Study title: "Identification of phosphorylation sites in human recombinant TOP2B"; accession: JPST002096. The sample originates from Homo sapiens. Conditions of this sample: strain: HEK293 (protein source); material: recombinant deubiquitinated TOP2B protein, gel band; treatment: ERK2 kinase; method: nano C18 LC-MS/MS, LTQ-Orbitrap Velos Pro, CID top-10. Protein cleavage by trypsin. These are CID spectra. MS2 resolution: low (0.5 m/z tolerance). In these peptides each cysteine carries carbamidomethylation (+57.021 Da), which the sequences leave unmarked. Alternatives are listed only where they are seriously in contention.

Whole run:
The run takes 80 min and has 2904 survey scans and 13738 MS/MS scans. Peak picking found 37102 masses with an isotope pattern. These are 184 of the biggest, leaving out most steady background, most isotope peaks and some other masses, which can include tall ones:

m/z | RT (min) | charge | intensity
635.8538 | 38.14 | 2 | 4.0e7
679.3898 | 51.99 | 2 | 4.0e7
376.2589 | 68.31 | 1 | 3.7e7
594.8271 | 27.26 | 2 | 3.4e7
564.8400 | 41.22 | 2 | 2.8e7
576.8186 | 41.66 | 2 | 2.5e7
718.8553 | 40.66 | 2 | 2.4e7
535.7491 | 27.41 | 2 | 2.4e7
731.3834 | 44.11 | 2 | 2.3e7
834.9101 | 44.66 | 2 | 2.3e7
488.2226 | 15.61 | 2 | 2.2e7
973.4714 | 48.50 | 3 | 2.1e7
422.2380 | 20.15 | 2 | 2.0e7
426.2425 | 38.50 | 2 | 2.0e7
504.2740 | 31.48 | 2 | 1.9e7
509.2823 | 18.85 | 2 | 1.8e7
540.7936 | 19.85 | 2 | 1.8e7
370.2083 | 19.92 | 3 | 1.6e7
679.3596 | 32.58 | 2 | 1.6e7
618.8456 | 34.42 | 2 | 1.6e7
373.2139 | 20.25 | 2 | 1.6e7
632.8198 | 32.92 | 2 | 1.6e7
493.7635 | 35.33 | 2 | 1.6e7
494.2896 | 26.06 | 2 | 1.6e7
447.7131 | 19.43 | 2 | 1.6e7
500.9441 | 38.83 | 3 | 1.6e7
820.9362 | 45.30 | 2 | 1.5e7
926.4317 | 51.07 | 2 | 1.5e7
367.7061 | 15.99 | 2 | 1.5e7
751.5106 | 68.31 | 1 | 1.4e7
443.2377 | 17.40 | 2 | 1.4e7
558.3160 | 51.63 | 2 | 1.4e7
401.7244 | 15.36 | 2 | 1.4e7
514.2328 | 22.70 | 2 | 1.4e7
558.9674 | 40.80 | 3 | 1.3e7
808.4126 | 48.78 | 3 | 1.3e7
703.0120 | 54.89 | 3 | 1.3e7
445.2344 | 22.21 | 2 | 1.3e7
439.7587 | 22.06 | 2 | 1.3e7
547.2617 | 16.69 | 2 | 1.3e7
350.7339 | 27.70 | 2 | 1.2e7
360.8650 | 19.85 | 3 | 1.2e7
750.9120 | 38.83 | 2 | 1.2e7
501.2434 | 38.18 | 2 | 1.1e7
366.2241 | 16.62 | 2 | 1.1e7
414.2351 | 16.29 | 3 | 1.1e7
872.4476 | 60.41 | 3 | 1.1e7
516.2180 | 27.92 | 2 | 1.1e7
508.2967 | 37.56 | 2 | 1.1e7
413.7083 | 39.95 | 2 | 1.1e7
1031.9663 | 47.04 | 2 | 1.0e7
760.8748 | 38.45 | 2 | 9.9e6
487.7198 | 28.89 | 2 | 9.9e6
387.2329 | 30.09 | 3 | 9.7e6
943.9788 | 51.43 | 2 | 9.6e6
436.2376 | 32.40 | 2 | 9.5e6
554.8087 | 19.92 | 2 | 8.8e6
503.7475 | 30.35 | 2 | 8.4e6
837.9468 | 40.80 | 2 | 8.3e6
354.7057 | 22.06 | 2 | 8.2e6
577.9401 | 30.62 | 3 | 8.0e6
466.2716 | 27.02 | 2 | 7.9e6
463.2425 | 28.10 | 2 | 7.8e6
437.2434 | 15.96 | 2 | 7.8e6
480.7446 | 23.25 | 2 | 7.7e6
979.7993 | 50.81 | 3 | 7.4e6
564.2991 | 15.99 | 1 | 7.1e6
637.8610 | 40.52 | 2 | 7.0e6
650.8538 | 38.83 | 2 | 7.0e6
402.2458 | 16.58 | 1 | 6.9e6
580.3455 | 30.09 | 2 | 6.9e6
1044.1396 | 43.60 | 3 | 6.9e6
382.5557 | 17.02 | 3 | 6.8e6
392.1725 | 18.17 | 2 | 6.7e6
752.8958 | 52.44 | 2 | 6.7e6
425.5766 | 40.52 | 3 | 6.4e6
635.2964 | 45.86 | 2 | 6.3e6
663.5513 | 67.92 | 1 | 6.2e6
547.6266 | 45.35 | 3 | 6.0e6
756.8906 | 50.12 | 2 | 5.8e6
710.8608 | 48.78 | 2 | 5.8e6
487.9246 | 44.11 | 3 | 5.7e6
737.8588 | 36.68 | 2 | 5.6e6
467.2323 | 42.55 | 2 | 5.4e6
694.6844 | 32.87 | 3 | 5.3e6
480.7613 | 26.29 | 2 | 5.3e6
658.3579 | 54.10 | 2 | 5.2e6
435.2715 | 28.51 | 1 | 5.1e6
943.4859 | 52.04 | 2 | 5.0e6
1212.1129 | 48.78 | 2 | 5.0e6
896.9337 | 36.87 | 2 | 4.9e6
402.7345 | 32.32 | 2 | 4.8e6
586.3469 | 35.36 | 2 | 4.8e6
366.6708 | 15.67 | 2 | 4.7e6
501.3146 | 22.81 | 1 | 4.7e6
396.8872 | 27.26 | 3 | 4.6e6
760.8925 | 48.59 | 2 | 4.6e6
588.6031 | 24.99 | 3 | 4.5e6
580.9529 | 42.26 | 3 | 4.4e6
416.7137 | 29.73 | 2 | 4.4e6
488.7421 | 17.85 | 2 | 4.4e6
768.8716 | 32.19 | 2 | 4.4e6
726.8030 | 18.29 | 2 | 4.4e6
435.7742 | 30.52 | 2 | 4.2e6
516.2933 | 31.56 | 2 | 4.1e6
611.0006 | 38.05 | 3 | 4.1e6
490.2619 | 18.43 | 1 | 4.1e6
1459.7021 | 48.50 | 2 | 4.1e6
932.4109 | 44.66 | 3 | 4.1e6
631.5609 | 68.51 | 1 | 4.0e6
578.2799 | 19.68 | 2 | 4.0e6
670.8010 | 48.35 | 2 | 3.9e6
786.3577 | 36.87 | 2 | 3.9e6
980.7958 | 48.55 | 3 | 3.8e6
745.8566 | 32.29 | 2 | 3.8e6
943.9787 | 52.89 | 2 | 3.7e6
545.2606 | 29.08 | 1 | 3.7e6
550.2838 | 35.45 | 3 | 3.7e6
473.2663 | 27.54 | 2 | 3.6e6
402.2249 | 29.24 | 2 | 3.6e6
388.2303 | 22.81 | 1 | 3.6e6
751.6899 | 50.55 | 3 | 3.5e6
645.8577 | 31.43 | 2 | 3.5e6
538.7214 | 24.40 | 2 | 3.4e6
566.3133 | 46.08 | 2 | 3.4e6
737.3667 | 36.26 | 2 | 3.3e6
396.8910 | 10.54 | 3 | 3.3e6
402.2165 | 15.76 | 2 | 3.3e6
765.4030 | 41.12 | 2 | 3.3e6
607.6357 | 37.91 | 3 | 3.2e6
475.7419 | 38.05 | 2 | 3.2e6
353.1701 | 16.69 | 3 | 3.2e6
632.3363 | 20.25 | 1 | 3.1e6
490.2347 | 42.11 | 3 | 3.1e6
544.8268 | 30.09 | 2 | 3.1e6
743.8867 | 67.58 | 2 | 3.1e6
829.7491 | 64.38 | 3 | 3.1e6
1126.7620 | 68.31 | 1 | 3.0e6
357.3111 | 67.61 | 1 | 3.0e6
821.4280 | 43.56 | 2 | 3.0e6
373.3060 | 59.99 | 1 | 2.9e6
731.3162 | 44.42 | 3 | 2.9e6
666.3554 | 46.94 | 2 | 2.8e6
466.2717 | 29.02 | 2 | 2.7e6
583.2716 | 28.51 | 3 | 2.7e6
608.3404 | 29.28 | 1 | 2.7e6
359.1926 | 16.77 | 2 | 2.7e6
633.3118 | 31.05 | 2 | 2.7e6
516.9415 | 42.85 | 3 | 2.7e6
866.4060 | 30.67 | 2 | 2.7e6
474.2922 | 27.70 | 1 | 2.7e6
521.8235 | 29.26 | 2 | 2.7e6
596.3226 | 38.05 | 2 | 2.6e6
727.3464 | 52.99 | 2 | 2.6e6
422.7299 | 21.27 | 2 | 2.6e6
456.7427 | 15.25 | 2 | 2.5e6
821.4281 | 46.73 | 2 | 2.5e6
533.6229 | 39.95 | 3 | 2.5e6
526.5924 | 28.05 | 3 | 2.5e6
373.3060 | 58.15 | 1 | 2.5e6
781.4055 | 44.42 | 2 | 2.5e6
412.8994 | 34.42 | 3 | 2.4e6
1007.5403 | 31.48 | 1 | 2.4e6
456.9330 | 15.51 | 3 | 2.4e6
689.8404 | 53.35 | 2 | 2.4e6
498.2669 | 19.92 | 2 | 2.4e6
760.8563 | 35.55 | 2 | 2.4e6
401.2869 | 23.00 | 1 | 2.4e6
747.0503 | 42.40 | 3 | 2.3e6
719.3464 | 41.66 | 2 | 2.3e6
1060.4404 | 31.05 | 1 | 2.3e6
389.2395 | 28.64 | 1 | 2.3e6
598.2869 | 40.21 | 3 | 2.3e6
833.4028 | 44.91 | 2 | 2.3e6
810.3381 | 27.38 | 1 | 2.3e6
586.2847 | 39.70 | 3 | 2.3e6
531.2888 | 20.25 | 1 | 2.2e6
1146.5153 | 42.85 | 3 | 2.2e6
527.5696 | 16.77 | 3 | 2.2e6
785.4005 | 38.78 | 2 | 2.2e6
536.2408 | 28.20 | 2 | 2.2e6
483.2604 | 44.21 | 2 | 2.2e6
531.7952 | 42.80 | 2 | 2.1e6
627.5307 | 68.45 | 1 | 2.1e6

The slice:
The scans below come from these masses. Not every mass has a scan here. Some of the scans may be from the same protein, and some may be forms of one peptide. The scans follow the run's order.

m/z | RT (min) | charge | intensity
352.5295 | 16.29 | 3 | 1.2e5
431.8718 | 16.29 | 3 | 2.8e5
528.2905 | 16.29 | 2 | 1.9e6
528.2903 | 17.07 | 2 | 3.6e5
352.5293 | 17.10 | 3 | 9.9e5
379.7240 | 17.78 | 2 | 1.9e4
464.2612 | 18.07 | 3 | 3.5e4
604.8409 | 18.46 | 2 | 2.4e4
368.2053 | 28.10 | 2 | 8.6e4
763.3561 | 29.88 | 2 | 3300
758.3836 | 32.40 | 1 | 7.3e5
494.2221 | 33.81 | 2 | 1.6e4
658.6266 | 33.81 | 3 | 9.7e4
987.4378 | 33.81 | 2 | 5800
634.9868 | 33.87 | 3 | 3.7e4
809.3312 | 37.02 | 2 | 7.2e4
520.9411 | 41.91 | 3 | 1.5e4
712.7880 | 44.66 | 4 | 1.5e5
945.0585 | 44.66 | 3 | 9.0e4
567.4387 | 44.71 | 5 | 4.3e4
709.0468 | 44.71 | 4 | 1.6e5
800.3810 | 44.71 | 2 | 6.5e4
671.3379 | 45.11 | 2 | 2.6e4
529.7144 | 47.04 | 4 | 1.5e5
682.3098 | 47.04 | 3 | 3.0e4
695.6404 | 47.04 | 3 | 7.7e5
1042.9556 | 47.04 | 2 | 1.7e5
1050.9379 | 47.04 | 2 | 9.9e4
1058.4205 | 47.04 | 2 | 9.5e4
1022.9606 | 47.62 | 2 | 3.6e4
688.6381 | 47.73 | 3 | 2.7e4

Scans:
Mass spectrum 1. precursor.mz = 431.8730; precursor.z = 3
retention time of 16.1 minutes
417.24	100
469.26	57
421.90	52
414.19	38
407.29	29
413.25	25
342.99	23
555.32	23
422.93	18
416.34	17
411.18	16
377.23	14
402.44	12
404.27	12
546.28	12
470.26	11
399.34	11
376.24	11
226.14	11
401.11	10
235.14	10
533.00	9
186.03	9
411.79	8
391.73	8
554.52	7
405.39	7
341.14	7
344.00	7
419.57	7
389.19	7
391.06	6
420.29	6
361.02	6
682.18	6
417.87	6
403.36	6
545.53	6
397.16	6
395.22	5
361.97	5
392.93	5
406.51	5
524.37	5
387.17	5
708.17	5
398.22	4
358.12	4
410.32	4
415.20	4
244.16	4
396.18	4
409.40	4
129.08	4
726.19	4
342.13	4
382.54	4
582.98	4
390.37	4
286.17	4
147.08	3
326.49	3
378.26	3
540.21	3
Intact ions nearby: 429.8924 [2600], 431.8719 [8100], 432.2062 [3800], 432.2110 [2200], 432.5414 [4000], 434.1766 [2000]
Assigned peaks: no ion series assigned
Possible peptides: no reliable match

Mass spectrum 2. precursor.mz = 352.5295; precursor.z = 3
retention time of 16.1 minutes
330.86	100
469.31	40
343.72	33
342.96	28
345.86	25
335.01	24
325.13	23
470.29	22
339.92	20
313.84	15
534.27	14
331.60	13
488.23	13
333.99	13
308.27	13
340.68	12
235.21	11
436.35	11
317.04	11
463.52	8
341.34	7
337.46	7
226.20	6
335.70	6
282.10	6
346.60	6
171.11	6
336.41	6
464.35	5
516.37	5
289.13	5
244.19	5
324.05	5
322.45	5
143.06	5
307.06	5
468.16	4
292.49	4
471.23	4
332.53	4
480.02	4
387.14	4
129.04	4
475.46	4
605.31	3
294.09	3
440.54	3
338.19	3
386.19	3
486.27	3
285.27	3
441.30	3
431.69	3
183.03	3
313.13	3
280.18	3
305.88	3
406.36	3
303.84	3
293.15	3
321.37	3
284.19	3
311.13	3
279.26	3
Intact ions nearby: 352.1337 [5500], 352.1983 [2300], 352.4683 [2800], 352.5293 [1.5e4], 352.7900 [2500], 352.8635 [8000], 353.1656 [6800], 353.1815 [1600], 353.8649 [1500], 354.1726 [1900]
Assigned peaks:
  469.31 y4
  235.21 y4 2+
  436.35 y8 2+
  387.14 b4
  488.23 b5
  342.96 b7 2+
Possible peptides: {"PSSDTVPKPK": "99%"}

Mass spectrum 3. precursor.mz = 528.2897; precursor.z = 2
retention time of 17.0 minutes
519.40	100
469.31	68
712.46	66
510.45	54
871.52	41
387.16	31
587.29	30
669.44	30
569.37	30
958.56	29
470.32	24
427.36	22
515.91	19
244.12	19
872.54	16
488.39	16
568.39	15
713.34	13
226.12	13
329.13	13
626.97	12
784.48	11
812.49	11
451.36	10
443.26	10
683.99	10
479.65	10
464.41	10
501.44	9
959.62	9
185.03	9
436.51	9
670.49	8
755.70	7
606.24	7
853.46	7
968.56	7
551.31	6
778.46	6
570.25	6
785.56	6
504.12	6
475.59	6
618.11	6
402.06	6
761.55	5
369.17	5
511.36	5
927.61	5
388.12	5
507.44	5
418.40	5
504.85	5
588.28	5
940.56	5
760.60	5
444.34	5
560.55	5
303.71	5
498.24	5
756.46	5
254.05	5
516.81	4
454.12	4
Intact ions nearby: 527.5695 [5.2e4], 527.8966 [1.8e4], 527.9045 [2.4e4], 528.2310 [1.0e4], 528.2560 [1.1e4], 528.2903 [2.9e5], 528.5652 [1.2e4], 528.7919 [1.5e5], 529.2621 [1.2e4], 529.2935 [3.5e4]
Same neutral mass as scan 2, at another charge. The peaks in common include that scan's b4, y4 and y8 2+.
Assigned peaks:
  469.31 y4
  568.39 y5
  669.44 y6
  784.48 y7
  871.52 y8
  436.51 y8 2+
  958.56 y9
  185.03 b2
  387.16 b4
  587.29 b6
  812.49 b8
  226.12 y2-H2O
  451.36 y4-H2O
  551.31 y5-NH3
  853.46 y8-H2O
  427.36 y8-H2O 2+
  940.56 y9-H2O
  254.05 b3-H2O
  369.17 b4-H2O
  569.37 b6-H2O
  244.12 a3 or y2
  519.40 prec-H2O 2+
  388.12 b4 isotope
  470.32 y4 isotope
  570.25 b6-H2O isotope
  588.28 b6 isotope
  670.49 y6 isotope
  785.56 y7 isotope
  872.54 y8 isotope
  959.62 y9 isotope
Possible peptides: {"PSSDTVPKPK": "99%"}

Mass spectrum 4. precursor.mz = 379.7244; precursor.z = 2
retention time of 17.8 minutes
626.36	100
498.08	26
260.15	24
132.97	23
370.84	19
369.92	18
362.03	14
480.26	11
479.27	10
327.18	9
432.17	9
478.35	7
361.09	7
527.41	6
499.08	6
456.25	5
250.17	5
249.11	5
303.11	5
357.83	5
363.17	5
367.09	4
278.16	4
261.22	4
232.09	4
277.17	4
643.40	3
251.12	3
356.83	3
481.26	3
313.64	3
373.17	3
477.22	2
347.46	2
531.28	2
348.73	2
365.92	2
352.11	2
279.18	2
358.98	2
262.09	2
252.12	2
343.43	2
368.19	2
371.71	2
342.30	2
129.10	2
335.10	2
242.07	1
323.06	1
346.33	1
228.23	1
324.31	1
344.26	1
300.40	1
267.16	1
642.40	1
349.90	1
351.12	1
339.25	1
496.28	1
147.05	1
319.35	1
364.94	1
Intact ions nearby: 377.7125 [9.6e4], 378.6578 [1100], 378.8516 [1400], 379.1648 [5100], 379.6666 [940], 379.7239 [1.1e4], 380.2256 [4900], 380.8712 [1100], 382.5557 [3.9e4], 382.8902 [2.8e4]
Assigned peaks:
  132.97 y1
  232.09 y2
  303.11 y3
  432.17 y4
  531.28 y5
  327.18 b3
  456.25 b4
  527.41 b5
  626.36 b6
  370.84 prec-H2O 2+
Possible peptides: {"KVVEAVN": "95%"}

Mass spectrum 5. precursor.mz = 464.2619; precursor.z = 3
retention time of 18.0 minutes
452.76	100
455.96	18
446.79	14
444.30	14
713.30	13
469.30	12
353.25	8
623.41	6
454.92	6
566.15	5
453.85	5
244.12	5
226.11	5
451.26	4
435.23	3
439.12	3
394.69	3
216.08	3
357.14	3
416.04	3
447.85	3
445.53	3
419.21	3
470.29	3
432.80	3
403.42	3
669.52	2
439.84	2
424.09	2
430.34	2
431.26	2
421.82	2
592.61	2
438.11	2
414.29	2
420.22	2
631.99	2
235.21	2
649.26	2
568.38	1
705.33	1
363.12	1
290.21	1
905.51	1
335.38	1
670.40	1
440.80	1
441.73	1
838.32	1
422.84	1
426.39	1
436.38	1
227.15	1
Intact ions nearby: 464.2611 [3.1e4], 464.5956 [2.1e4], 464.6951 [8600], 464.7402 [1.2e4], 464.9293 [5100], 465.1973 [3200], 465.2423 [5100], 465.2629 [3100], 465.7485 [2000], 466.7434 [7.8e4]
Assigned peaks: no ion series assigned
Possible peptides: no confident match

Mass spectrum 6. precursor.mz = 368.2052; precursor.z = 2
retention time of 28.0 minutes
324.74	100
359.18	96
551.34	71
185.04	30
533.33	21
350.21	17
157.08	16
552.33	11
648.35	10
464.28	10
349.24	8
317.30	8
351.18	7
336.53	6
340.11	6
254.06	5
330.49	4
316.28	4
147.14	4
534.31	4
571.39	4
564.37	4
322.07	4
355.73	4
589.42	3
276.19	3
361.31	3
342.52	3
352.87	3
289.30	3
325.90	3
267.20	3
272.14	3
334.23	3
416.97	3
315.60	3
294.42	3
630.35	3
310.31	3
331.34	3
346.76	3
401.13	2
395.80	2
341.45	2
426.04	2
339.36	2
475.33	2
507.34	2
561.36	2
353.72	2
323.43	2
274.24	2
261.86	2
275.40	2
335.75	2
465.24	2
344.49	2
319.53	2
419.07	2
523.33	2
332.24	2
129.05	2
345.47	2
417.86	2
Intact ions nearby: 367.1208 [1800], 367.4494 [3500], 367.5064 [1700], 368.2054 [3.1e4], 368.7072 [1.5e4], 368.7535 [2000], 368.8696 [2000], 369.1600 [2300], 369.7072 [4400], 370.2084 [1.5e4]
Assigned peaks:
  147.14 y1
  317.30 y3
  464.28 y4
  551.34 y5
  648.35 y6
  324.74 y6 2+
  185.04 b2
  272.14 b3
  589.42 b6
  533.33 y5-H2O
  630.35 y6-H2O
  254.06 b3-H2O
  401.13 b4-H2O
  571.39 b6-H2O
  157.08 a2
  561.36 a6
  359.18 prec-H2O 2+
  465.24 y4 isotope
  552.33 y5 isotope
Possible peptides: {"SPSFGLK": "98%"}

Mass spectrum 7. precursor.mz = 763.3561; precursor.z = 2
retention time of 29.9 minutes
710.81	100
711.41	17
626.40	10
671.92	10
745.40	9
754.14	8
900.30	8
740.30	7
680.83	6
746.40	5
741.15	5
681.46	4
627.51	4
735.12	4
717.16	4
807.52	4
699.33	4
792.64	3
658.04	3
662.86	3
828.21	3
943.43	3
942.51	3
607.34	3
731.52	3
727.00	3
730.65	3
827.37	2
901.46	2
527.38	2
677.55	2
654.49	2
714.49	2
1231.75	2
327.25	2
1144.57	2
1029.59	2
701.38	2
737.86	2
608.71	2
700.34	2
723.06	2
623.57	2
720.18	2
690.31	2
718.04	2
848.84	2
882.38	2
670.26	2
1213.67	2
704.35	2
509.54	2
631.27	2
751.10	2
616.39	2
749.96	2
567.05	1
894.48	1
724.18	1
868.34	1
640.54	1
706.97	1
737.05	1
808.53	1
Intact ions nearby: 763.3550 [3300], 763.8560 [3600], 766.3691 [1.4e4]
Against scan 4, this peptide measures about 767.26 Da heavier. The peaks in common include scan 4's b3, b5 and b6. Shifted by that mass: scan 4's y1 to 900.30 (y8 here).
Assigned peaks:
  699.33 y6
  900.30 y8
  327.25 b3
  527.38 b5
  626.40 b6
  740.30 b7
  827.37 b8
  942.51 b9
  1029.59 b10
  1144.57 b11
  671.92 b13-H2O 2+
  754.14 prec-H2O 2+
  627.51 b6 isotope
  700.34 y6 isotope
  901.46 y8 isotope
Possible peptides: {"KVVEAVNSDSDSEF": "99%"}

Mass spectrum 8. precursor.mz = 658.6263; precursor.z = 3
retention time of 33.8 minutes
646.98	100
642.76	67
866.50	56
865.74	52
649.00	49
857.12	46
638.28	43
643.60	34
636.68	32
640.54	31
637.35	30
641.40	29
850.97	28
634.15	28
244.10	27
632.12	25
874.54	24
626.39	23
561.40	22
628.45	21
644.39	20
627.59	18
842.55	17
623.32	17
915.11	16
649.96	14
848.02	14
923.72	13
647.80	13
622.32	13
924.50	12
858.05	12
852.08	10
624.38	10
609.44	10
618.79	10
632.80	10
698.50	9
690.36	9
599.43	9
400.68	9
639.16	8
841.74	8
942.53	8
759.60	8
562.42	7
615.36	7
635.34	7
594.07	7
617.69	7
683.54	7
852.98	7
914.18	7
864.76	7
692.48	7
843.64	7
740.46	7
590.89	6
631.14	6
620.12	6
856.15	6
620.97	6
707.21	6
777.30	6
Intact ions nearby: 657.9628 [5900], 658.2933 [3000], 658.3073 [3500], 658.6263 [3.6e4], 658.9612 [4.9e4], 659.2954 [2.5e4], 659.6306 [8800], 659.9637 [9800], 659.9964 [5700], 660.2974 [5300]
Compared with scan 7, the neutral mass is about 448.16 Da heavier. Shared peaks include scan 7's b6, b7 and b9.
Assigned peaks:
  244.10 y2
  561.40 y5
  690.36 y6
  777.30 y7
  617.69 y11 2+
  923.72 y17 2+
  626.39 b6
  740.46 b7
  942.53 b9
  599.43 b11 2+
  642.76 b12 2+
  707.21 b13 2+
  865.74 b16 2+
  698.50 b13-H2O 2+
  857.12 b16-H2O 2+
  562.42 y5 isotope
Possible peptides: {"KVVEAVNSDSDSEFGIPK plus an iron(III) ion in place of three protons (+52.911 Da), site not determined": "90%"}

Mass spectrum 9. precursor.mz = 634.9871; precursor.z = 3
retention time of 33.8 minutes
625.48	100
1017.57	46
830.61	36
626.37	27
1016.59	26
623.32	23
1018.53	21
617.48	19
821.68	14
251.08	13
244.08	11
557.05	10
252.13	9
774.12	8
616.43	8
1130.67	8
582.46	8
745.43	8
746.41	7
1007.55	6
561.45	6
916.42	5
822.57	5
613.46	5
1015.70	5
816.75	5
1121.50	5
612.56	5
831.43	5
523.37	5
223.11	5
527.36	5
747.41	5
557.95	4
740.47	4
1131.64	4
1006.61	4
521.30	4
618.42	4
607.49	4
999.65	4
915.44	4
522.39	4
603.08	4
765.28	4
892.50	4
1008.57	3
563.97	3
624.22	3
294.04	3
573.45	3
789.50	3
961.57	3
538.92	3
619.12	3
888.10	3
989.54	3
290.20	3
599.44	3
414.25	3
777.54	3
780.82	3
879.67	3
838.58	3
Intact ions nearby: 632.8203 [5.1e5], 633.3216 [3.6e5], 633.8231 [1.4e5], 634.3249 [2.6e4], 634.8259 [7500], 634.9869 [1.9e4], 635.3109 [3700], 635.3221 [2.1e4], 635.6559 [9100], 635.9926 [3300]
Assigned peaks:
  244.08 y2
  561.45 y5
  777.54 y7
  892.50 y8
  538.92 y10 2+
  582.46 y11 2+
  838.58 y16 2+
  888.10 y17 2+
  527.36 b5
  740.47 b7
  563.97 b11 2+
  607.49 b12 2+
  745.43 b14 2+
  774.12 b15 2+
  830.61 b16 2+
Possible peptides: {"KVVEAVNSD[-18.0106]SDSEFGIPK": "35%", "KVVEAVNSDS[-18.0106]DSEFGIPK": "30%", "KVVEAVNSDSD[-18.0106]SEFGIPK": "10%", "KVVEAVNS[-18.0106]DSDSEFGIPK": "10%"}
The fragments leave the site open.

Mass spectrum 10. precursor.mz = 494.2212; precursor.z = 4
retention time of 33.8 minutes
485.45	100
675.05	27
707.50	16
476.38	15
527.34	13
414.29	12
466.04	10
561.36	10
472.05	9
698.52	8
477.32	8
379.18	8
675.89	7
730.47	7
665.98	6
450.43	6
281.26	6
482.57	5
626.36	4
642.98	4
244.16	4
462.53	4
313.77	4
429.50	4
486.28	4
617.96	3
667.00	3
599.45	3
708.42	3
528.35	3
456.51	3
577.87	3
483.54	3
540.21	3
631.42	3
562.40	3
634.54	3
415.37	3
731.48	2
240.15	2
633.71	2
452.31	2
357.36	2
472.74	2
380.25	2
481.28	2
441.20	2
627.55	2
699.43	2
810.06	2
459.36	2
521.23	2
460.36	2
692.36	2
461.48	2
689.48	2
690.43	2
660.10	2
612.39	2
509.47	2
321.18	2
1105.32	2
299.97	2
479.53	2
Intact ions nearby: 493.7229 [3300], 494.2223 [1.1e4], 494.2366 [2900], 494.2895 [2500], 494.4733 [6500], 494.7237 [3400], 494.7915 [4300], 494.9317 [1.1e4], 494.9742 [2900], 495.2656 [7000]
The same neutral mass as scan 8, at another charge and at about the same time. Recurring here: that scan's b6, b11 2+, b12 2+, b13 2+, y2, y5 and y11 2+.
Assigned peaks:
  244.16 y2
  357.36 y3
  414.29 y4
  561.36 y5
  281.26 y5 2+
  617.96 y11 2+
  675.05 y12 2+
  527.34 b5
  626.36 b6
  313.77 b6 2+
  472.05 b9 2+
  599.45 b11 2+
  642.98 b12 2+
  707.50 b13 2+
  698.52 b13-H2O 2+
  415.37 y4 isotope
  528.35 b5 isotope
  562.40 y5 isotope
  627.55 b6 isotope
Possible peptides: {"KVVEAVNSDSDSEFGIPK, carrying an iron(III) ion in place of three protons (+52.911 Da) at an undetermined site": "90%"}

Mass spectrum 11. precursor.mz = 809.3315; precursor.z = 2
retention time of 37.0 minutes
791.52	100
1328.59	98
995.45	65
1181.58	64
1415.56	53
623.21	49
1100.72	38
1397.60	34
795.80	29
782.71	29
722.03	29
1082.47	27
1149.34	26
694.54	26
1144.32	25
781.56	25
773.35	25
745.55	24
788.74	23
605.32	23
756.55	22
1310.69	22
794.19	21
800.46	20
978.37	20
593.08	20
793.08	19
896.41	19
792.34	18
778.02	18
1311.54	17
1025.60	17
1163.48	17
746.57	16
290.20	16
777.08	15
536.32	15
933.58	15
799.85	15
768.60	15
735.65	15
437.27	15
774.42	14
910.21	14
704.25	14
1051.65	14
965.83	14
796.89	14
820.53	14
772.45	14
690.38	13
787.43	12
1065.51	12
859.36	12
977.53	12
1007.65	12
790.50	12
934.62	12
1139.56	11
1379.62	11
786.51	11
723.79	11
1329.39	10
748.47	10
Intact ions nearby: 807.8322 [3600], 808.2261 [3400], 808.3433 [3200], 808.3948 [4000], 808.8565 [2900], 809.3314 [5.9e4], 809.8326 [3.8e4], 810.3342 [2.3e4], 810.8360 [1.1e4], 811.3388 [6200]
Assigned peaks:
  290.20 y3
  437.27 y4
  536.32 y5
  623.21 y6
  694.54 y7
  781.56 y8
  896.41 y9
  1025.60 y10
  593.08 b5
  995.45 b9
  1082.47 b10
  1181.58 b11
  1328.59 b12
  1415.56 b13
  605.32 y6-H2O
  704.25 b6-H2O
  977.53 b9-H2O
  978.37 b9-NH3
  1065.51 b10-NH3
  1163.48 b11-H2O
  1310.69 b12-H2O
  1397.60 b13-H2O
  800.46 prec-H2O 2+
  1329.39 b12 isotope
Possible peptides: {"FDSNEEDSASVFSPS": "99%"}

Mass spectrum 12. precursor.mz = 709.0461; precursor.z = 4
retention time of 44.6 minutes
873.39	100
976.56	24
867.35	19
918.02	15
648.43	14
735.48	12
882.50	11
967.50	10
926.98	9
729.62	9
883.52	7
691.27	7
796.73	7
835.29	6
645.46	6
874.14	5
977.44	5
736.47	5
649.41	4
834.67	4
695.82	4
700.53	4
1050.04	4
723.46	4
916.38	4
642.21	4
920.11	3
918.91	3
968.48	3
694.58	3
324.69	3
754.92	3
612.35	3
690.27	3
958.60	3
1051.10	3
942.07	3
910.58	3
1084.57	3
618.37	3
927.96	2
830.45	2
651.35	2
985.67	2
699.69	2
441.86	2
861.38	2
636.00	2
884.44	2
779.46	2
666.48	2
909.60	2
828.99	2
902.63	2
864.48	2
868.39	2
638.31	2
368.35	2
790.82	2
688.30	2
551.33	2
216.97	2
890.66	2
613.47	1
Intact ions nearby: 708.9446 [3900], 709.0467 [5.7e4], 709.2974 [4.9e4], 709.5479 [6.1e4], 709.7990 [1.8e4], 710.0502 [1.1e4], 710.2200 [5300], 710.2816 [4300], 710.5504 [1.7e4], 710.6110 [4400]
Assigned peaks:
  648.43 y6
  735.48 y7
  882.50 y8
  690.27 y13 2+
  754.92 y14 2+
  920.11 y17 2+
  873.39 y24 3+
  926.98 b17 2+
  976.56 b18 2+
  1050.04 b19 2+
  918.02 b17-H2O 2+
  867.35 y16-H2O 2+ or y24-H2O 3+
  967.50 b18-H2O 2+ or a9
  649.41 y6 isotope
  736.47 y7 isotope
Possible peptides: {"SEDDSAKFDSNEEDSASVFSPSFGLK plus a calcium ion in place of two protons (+37.947 Da), site not determined": "90%"}

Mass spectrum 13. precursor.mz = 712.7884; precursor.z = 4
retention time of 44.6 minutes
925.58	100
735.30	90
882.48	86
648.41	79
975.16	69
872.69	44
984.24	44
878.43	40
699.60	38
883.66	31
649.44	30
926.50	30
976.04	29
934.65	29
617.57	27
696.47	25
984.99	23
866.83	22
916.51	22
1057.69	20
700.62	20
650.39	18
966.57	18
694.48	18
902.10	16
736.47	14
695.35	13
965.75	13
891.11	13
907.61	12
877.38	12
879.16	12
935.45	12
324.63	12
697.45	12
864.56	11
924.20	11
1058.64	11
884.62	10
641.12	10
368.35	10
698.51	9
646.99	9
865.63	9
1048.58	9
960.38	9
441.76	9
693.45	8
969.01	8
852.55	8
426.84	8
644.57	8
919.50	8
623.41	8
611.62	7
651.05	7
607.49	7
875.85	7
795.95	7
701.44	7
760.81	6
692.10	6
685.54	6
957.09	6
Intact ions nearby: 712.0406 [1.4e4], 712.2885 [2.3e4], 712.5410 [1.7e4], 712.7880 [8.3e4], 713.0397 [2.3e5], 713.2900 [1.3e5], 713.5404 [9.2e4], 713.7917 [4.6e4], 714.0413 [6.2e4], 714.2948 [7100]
Assigned peaks:
  648.41 y6
  735.30 y7
  368.35 y7 2+
  882.48 y8
  441.76 y8 2+
  984.99 y18 2+
  878.43 y24 3+
  891.11 b16 2+
  934.65 b17 2+
  984.24 b18 2+
  1057.69 b19 2+
  864.56 y8-H2O
  925.58 b17-H2O 2+
  1048.58 b19-H2O 2+
  649.44 y6 isotope
  736.47 y7 isotope
  883.66 y8 isotope
Possible peptides: {"SEDDSAKFDSNEEDSASVFSPSFGLK + an iron(III) ion in place of three protons (+52.911 Da) (site open)": "40%", "anything else": "60%"}

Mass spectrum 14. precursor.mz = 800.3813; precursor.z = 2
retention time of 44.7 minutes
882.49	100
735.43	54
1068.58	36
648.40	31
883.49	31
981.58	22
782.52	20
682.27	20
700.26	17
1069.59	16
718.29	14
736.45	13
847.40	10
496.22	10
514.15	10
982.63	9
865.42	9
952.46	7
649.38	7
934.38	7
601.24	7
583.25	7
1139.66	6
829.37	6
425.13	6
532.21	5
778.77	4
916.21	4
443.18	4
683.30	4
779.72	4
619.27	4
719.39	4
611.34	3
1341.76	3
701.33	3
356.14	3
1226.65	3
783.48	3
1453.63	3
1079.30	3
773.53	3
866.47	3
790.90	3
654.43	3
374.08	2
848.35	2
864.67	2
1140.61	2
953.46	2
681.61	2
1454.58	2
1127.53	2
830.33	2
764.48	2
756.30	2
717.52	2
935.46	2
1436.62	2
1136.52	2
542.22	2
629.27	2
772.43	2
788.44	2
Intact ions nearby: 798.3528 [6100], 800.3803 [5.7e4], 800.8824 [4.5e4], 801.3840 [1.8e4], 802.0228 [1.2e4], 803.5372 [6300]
Relative to scan 6, this peptide measures about 864.35 Da heavier. Recurring here: that scan's y6. Shifted by that mass: that scan's b3 to 1136.52 (b11 here), b6 to 1453.63 (b14 here).
Assigned peaks:
  648.40 y6
  735.43 y7
  882.49 y8
  981.58 y9
  1068.58 y10
  1139.66 y11
  1226.65 y12
  1341.76 y13
  374.08 b3
  532.21 b5
  619.27 b6
  718.29 b7
  865.42 b8
  952.46 b9
  1136.52 b11
  1453.63 b14
  356.14 b3-H2O
  443.18 b4-H2O
  514.15 b5-H2O
  601.24 b6-H2O
  700.26 b7-H2O
  847.40 b8-H2O
  934.38 b9-H2O
  649.38 y6 isotope
  719.39 b7 isotope
  736.45 y7 isotope
  848.35 b8-H2O isotope
  866.47 b8 isotope
  883.49 y8 isotope
  935.46 b9-H2O isotope
  953.46 b9 isotope
  982.63 y9 isotope
  1069.59 y10 isotope
  1140.61 y11 isotope
  1454.58 b14 isotope
Possible peptides: {"EEDSASVFSPSFGLK": "99%"}

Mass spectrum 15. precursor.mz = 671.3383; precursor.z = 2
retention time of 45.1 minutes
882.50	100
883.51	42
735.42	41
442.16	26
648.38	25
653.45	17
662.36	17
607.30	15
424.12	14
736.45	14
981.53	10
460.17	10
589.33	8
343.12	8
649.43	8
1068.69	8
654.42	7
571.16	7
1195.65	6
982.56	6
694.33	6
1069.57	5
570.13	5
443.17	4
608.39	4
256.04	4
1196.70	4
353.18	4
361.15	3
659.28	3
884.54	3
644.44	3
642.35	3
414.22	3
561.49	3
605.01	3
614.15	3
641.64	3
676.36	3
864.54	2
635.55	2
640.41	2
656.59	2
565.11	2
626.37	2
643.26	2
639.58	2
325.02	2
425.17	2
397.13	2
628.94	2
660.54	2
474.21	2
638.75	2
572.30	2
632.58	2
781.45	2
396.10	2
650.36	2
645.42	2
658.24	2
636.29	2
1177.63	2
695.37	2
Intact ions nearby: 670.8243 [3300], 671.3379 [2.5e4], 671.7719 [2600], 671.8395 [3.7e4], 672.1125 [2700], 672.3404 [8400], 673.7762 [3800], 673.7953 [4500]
Relative to scan 14, the neutral mass is about 258.09 Da lighter. The peaks in common include scan 14's y6, y7, y8, y9 and y10. Shifted by that mass: scan 14's b6 to 361.15 (b4 here), b7 to 460.17 (b5 here), b8 to 607.30 (b6 here), b9 to 694.33 (b7 here), b14 to 1195.65 (b12 here).
Assigned peaks:
  648.38 y6
  735.42 y7
  882.50 y8
  981.53 y9
  1068.69 y10
  361.15 b4
  460.17 b5
  607.30 b6
  694.33 b7
  1195.65 b12
  864.54 y8-H2O
  256.04 b3-H2O
  343.12 b4-H2O
  442.16 b5-H2O
  589.33 b6-H2O
  676.36 b7-H2O
  662.36 prec-H2O 2+
  608.39 b6 isotope
  649.43 y6 isotope
  695.37 b7 isotope
  736.45 y7 isotope
  883.51 y8 isotope
  982.56 y9 isotope
  1069.57 y10 isotope
  1196.70 b12 isotope
Possible peptides: {"DSASVFSPSFGLK": "99%"}

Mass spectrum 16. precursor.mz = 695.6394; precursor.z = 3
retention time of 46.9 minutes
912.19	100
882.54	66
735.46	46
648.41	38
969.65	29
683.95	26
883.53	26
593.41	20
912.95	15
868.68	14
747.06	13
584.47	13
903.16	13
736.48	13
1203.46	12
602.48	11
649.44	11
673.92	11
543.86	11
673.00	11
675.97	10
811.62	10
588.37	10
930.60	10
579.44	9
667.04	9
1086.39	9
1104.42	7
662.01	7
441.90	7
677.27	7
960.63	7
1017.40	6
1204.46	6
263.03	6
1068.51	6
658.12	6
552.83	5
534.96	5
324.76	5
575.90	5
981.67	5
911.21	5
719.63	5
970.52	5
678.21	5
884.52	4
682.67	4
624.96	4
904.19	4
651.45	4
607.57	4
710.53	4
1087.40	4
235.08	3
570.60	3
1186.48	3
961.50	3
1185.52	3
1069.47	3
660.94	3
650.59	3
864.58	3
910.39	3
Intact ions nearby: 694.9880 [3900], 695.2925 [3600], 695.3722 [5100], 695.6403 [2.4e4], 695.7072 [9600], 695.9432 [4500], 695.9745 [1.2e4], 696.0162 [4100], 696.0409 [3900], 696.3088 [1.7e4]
Assigned peaks: no ion series assigned
Possible peptides: unknown

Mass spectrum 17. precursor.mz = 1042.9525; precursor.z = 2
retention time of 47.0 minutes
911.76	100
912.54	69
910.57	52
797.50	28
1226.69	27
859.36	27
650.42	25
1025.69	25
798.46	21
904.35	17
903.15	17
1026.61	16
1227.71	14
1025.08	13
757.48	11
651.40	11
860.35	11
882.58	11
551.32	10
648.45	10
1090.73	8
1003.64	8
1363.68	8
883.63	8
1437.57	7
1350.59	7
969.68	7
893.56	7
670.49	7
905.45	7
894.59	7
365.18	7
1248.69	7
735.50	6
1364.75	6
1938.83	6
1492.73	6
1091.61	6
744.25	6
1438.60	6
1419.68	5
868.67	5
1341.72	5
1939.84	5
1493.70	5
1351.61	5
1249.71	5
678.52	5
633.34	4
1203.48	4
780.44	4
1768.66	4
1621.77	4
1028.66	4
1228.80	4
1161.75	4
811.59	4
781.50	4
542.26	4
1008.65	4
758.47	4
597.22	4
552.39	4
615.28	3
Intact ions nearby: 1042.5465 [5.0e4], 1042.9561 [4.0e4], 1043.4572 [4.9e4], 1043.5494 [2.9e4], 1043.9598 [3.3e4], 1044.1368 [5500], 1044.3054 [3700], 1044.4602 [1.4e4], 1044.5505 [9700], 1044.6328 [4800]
Assigned peaks: no ion series assigned
Possible peptides: unassigned

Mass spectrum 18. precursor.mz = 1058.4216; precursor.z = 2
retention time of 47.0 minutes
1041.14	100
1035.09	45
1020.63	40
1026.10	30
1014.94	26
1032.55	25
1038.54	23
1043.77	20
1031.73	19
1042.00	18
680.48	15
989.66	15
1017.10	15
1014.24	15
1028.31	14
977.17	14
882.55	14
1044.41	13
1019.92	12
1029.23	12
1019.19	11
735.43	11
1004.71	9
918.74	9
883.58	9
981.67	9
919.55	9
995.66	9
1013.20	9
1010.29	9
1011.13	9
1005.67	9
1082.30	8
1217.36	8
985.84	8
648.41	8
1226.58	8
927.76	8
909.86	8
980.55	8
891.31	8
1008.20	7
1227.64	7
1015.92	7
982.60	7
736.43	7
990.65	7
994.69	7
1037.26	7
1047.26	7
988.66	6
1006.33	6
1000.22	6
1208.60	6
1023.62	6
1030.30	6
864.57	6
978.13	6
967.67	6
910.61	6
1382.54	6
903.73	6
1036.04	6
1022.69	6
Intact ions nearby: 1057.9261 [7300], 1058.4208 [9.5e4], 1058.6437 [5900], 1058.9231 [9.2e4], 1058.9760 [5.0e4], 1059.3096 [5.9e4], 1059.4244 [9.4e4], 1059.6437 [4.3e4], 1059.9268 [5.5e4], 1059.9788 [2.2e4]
Assigned peaks: no ion series assigned
Possible peptides: no peptide assigned

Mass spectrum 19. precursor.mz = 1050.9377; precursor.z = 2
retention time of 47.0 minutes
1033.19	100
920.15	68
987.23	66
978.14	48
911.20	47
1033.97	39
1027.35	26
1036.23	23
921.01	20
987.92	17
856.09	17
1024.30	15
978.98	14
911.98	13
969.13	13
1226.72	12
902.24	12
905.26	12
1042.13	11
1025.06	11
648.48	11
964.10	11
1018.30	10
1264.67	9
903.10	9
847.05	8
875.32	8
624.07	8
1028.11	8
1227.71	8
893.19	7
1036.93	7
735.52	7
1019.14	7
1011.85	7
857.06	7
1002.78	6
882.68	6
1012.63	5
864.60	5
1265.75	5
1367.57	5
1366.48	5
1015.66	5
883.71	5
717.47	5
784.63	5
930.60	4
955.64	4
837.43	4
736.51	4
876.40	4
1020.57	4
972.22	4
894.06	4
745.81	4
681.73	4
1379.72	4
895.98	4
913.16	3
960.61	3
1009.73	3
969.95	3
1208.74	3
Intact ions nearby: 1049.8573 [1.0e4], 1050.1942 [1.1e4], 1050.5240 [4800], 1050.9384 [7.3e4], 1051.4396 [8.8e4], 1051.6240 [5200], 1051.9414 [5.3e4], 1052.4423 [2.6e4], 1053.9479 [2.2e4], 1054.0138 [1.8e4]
Assigned peaks:
  648.48 y6
  735.52 y7
  882.68 y8
  1226.72 y12
  1379.72 y13
  920.15 y17 2+
  875.32 b7
  1033.19 b9
  1366.48 b12
  717.47 y7-H2O
  864.60 y8-H2O
  1208.74 y12-H2O
  911.20 y17-H2O 2+
  1042.13 prec-H2O 2+
  736.51 y7 isotope
  1227.71 y12 isotope
  1367.57 b12 isotope
Possible peptides: {"FDSNEEDSASVFSPSFGLK + a calcium ion in place of two protons (+37.947 Da) (site open)": "40%", "anything else": "60%"}

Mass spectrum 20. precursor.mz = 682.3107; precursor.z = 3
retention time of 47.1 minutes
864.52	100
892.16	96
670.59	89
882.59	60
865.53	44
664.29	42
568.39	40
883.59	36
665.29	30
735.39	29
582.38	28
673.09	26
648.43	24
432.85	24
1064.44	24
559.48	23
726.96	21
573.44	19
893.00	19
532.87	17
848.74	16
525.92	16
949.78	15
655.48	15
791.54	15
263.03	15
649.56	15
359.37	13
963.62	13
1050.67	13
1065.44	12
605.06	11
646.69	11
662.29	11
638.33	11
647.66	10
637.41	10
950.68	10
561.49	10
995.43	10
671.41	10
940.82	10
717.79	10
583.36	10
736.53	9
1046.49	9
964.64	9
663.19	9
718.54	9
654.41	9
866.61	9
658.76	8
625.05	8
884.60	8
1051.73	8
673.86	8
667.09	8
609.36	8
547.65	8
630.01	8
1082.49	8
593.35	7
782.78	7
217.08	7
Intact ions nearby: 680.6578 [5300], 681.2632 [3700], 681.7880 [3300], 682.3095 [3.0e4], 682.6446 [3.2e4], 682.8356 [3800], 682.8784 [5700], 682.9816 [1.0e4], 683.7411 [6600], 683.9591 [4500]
Against scan 11, the neutral mass is about 427.26 Da heavier. Recurring here: scan 11's b5 and b9. Moved by the same mass: that scan's y6 to 1050.67 (y10 here).
Assigned peaks:
  648.43 y6
  735.39 y7
  882.59 y8
  1050.67 y10
  525.92 y10 2+
  561.49 y11 2+
  605.06 y12 2+
  662.29 y13 2+
  726.96 y14 2+
  848.74 y16 2+
  892.16 y17 2+
  263.03 b2
  593.35 b5
  995.43 b9
  1064.44 b10
  532.87 b10 2+
  582.38 b11 2+
  573.44 b11-H2O 2+
  791.54 y15 2+ or b15 2+
  864.52 y8-H2O or b16 2+
  949.78 y18 2+ or b18 2+
  736.53 y7 isotope
  883.59 y8 isotope
  1051.73 y10 isotope
  1065.44 b10 isotope
Possible peptides: {"FDSNEEDSAS[-18.0106]VFSPSFGLK": "70%", "FDSNEEDSASVFS[-18.0106]PSFGLK": "5%", "anything else": "25%"}
The fragments leave the site open.

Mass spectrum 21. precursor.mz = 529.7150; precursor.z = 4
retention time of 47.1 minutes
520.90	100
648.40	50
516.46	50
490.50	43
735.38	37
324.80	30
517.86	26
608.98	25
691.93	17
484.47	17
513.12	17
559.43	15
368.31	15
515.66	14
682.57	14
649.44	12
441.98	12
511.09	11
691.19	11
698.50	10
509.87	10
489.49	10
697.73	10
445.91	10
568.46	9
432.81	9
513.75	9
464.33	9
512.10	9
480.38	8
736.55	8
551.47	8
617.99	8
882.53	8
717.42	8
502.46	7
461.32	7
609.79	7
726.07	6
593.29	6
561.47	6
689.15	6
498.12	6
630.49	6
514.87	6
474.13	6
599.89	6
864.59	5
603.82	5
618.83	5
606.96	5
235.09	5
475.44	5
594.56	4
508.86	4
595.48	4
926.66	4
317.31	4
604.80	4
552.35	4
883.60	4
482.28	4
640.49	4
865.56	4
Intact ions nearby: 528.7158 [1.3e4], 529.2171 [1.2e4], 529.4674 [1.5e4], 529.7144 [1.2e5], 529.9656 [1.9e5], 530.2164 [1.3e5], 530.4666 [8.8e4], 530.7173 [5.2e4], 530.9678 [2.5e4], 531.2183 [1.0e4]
Assigned peaks: no ion series assigned
Possible peptides: no peptide assigned

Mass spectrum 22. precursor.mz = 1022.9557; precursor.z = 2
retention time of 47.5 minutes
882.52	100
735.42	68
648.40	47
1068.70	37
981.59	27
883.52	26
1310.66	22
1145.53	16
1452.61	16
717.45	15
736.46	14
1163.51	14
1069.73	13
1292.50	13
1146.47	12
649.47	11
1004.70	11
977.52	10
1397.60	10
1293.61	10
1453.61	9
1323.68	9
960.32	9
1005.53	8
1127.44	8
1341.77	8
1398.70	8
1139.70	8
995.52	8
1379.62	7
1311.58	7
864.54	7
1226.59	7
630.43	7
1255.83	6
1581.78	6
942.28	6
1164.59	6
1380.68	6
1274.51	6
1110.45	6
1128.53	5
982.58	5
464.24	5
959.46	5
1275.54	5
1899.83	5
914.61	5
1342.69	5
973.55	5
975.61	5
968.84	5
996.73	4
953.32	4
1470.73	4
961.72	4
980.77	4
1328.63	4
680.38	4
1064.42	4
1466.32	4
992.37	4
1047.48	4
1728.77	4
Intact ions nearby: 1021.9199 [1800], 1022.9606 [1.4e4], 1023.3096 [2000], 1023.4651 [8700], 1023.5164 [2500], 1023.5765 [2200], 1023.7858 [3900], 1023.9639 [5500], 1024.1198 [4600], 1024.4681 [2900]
Assigned peaks:
  648.40 y6
  735.42 y7
  882.52 y8
  981.59 y9
  1068.70 y10
  1139.70 y11
  1226.59 y12
  1341.77 y13
  1470.73 y14
  977.52 b9
  1064.42 b10
  1163.51 b11
  1310.66 b12
  1397.60 b13
  1728.77 b16
  630.43 y6-H2O
  717.45 y7-H2O
  864.54 y8-H2O
  1323.68 y13-H2O
  959.46 b9-H2O
  960.32 b9-NH3
  1047.48 b10-NH3
  1145.53 b11-H2O
  1292.50 b12-H2O
  1379.62 b13-H2O
  649.47 y6 isotope
  736.46 y7 isotope
  883.52 y8 isotope
  982.58 y9 isotope
  1069.73 y10 isotope
  1164.59 b11 isotope
  1293.61 b12-H2O isotope
  1311.58 b12 isotope
  1342.69 y13 isotope
  1398.70 b13 isotope
Possible peptides: {"FDSNE[-18.0106]EDSASVFSPSFGLK": "30%", "FD[-18.0106]SNEEDSASVFSPSFGLK": "20%", "FDSNEE[-18.0106]DSASVFSPSFGLK": "15%", "FDSNEED[-18.0106]SASVFSPSFGLK": "10%", "anything else": "25%"}
The fragments leave the site open.

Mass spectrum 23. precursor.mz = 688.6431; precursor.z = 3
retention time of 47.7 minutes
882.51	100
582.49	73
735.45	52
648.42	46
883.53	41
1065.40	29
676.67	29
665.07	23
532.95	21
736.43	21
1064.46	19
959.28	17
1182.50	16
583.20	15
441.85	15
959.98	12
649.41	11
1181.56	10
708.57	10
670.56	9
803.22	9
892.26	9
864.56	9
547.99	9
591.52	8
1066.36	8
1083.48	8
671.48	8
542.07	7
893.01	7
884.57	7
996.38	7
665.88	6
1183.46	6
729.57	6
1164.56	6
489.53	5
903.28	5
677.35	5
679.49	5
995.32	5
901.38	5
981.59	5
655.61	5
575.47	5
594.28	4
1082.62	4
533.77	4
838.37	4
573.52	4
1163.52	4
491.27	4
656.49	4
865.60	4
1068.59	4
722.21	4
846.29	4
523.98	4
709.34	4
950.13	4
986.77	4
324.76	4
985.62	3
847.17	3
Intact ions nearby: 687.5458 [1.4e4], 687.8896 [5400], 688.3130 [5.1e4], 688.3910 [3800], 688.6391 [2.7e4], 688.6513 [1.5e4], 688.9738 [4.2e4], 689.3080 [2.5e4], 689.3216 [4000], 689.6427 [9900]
Against scan 14, this peptide measures about 464.16 Da heavier. Recurring here: scan 14's y6, y7, y8, y9 and y10. Moved by the same mass: that scan's b3 to 838.37 (b7 here), b5 to 996.38 (b9 here), b6 to 1083.48 (b10 here), b7 to 1182.50 (b11 here).
Assigned peaks:
  648.42 y6
  735.45 y7
  882.51 y8
  441.85 y8 2+
  981.59 y9
  491.27 y9 2+
  1068.59 y10
  901.38 y17 2+
  594.28 b5
  838.37 b7
  996.38 b9
  1083.48 b10
  1182.50 b11
  864.56 y8-H2O
  1065.40 b10-H2O
  959.28 y18 2+ or b18 2+
  649.41 y6 isotope
  736.43 y7 isotope
  865.60 y8-H2O isotope
  883.53 y8 isotope
  1066.36 b10-H2O isotope
  1183.46 b11 isotope
Possible peptides: {"FDSN[+0.9840]EEDSASVFSPSFGLK": "80%", "anything else": "20%"}

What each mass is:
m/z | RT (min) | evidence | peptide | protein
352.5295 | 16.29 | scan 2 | PSSDTVPKPK | TOP2B
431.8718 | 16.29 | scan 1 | unlabelled | -
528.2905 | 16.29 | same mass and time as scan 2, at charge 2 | PSSDTVPKPK | TOP2B
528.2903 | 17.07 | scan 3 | PSSDTVPKPK | TOP2B
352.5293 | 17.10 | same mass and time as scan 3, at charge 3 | PSSDTVPKPK | TOP2B
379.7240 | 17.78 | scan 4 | KVVEAVN | TOP2B
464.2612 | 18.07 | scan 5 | unlabelled | -
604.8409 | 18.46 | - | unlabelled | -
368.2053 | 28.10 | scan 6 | SPSFGLK | TOP2B
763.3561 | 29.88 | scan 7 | KVVEAVNSDSDSEF | TOP2B
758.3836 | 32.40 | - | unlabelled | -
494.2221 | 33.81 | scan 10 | KVVEAVNSDSDSEFGIPK and an iron(III) ion in place of three protons (+52.911 Da), position not fixed by the fragments | TOP2B
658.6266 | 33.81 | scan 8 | KVVEAVNSDSDSEFGIPK plus an iron(III) ion in place of three protons (+52.911 Da), site not determined | TOP2B
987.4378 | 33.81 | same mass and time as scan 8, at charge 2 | KVVEAVNSDSDSEFGIPK with an iron(III) ion in place of three protons (+52.911 Da) (unlocalised) | TOP2B
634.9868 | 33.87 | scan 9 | KVVEAVNSD[-18.0106]SDSEFGIPK (site uncertain) | TOP2B
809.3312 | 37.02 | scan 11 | FDSNEEDSASVFSPS | TOP2B
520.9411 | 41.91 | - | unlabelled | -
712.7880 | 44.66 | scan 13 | SEDDSAKFDSNEEDSASVFSPSFGLK, carrying an iron(III) ion in place of three protons (+52.911 Da) at an undetermined site (only a guess) | TOP2B, if the peptide is right
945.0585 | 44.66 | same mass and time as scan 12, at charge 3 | SEDDSAKFDSNEEDSASVFSPSFGLK and a calcium ion in place of two protons (+37.947 Da), position not fixed by the fragments | TOP2B
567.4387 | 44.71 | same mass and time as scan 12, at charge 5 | SEDDSAKFDSNEEDSASVFSPSFGLK with a calcium ion in place of two protons (+37.947 Da) (unlocalised) | TOP2B
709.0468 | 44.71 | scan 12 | SEDDSAKFDSNEEDSASVFSPSFGLK plus a calcium ion in place of two protons (+37.947 Da), site not determined | TOP2B
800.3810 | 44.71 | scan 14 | EEDSASVFSPSFGLK | TOP2B
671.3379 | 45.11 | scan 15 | DSASVFSPSFGLK | TOP2B
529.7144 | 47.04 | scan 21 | unlabelled | -
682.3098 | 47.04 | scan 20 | FDSNEEDSAS[-18.0106]VFSPSFGLK (uncertain) | TOP2B, if the peptide is right
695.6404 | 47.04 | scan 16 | unlabelled | -
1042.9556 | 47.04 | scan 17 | unlabelled | -
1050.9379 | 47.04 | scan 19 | FDSNEEDSASVFSPSFGLK + a calcium ion in place of two protons (+37.947 Da) (site open) (only a guess) | TOP2B, if the peptide is right
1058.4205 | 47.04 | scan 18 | unlabelled | -
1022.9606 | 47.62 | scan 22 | FDSNE[-18.0106]EDSASVFSPSFGLK (only a guess) | TOP2B, if the peptide is right
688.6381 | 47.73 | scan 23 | FDSN[+0.9840]EEDSASVFSPSFGLK (uncertain) | TOP2B, if the peptide is right

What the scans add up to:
- Scans 2, 3, 4, 6, 7, 8, 9, 10, 11, 12, 14 and 15: 9 peptides of DNA topoisomerase 2-beta (TOP2B, Q02880). These scans cover residues 1457-1482, 1499-1508 and 1515-1532 of its 1626 residues. Scans 13, 19, 20, 22 and 23 may belong here too.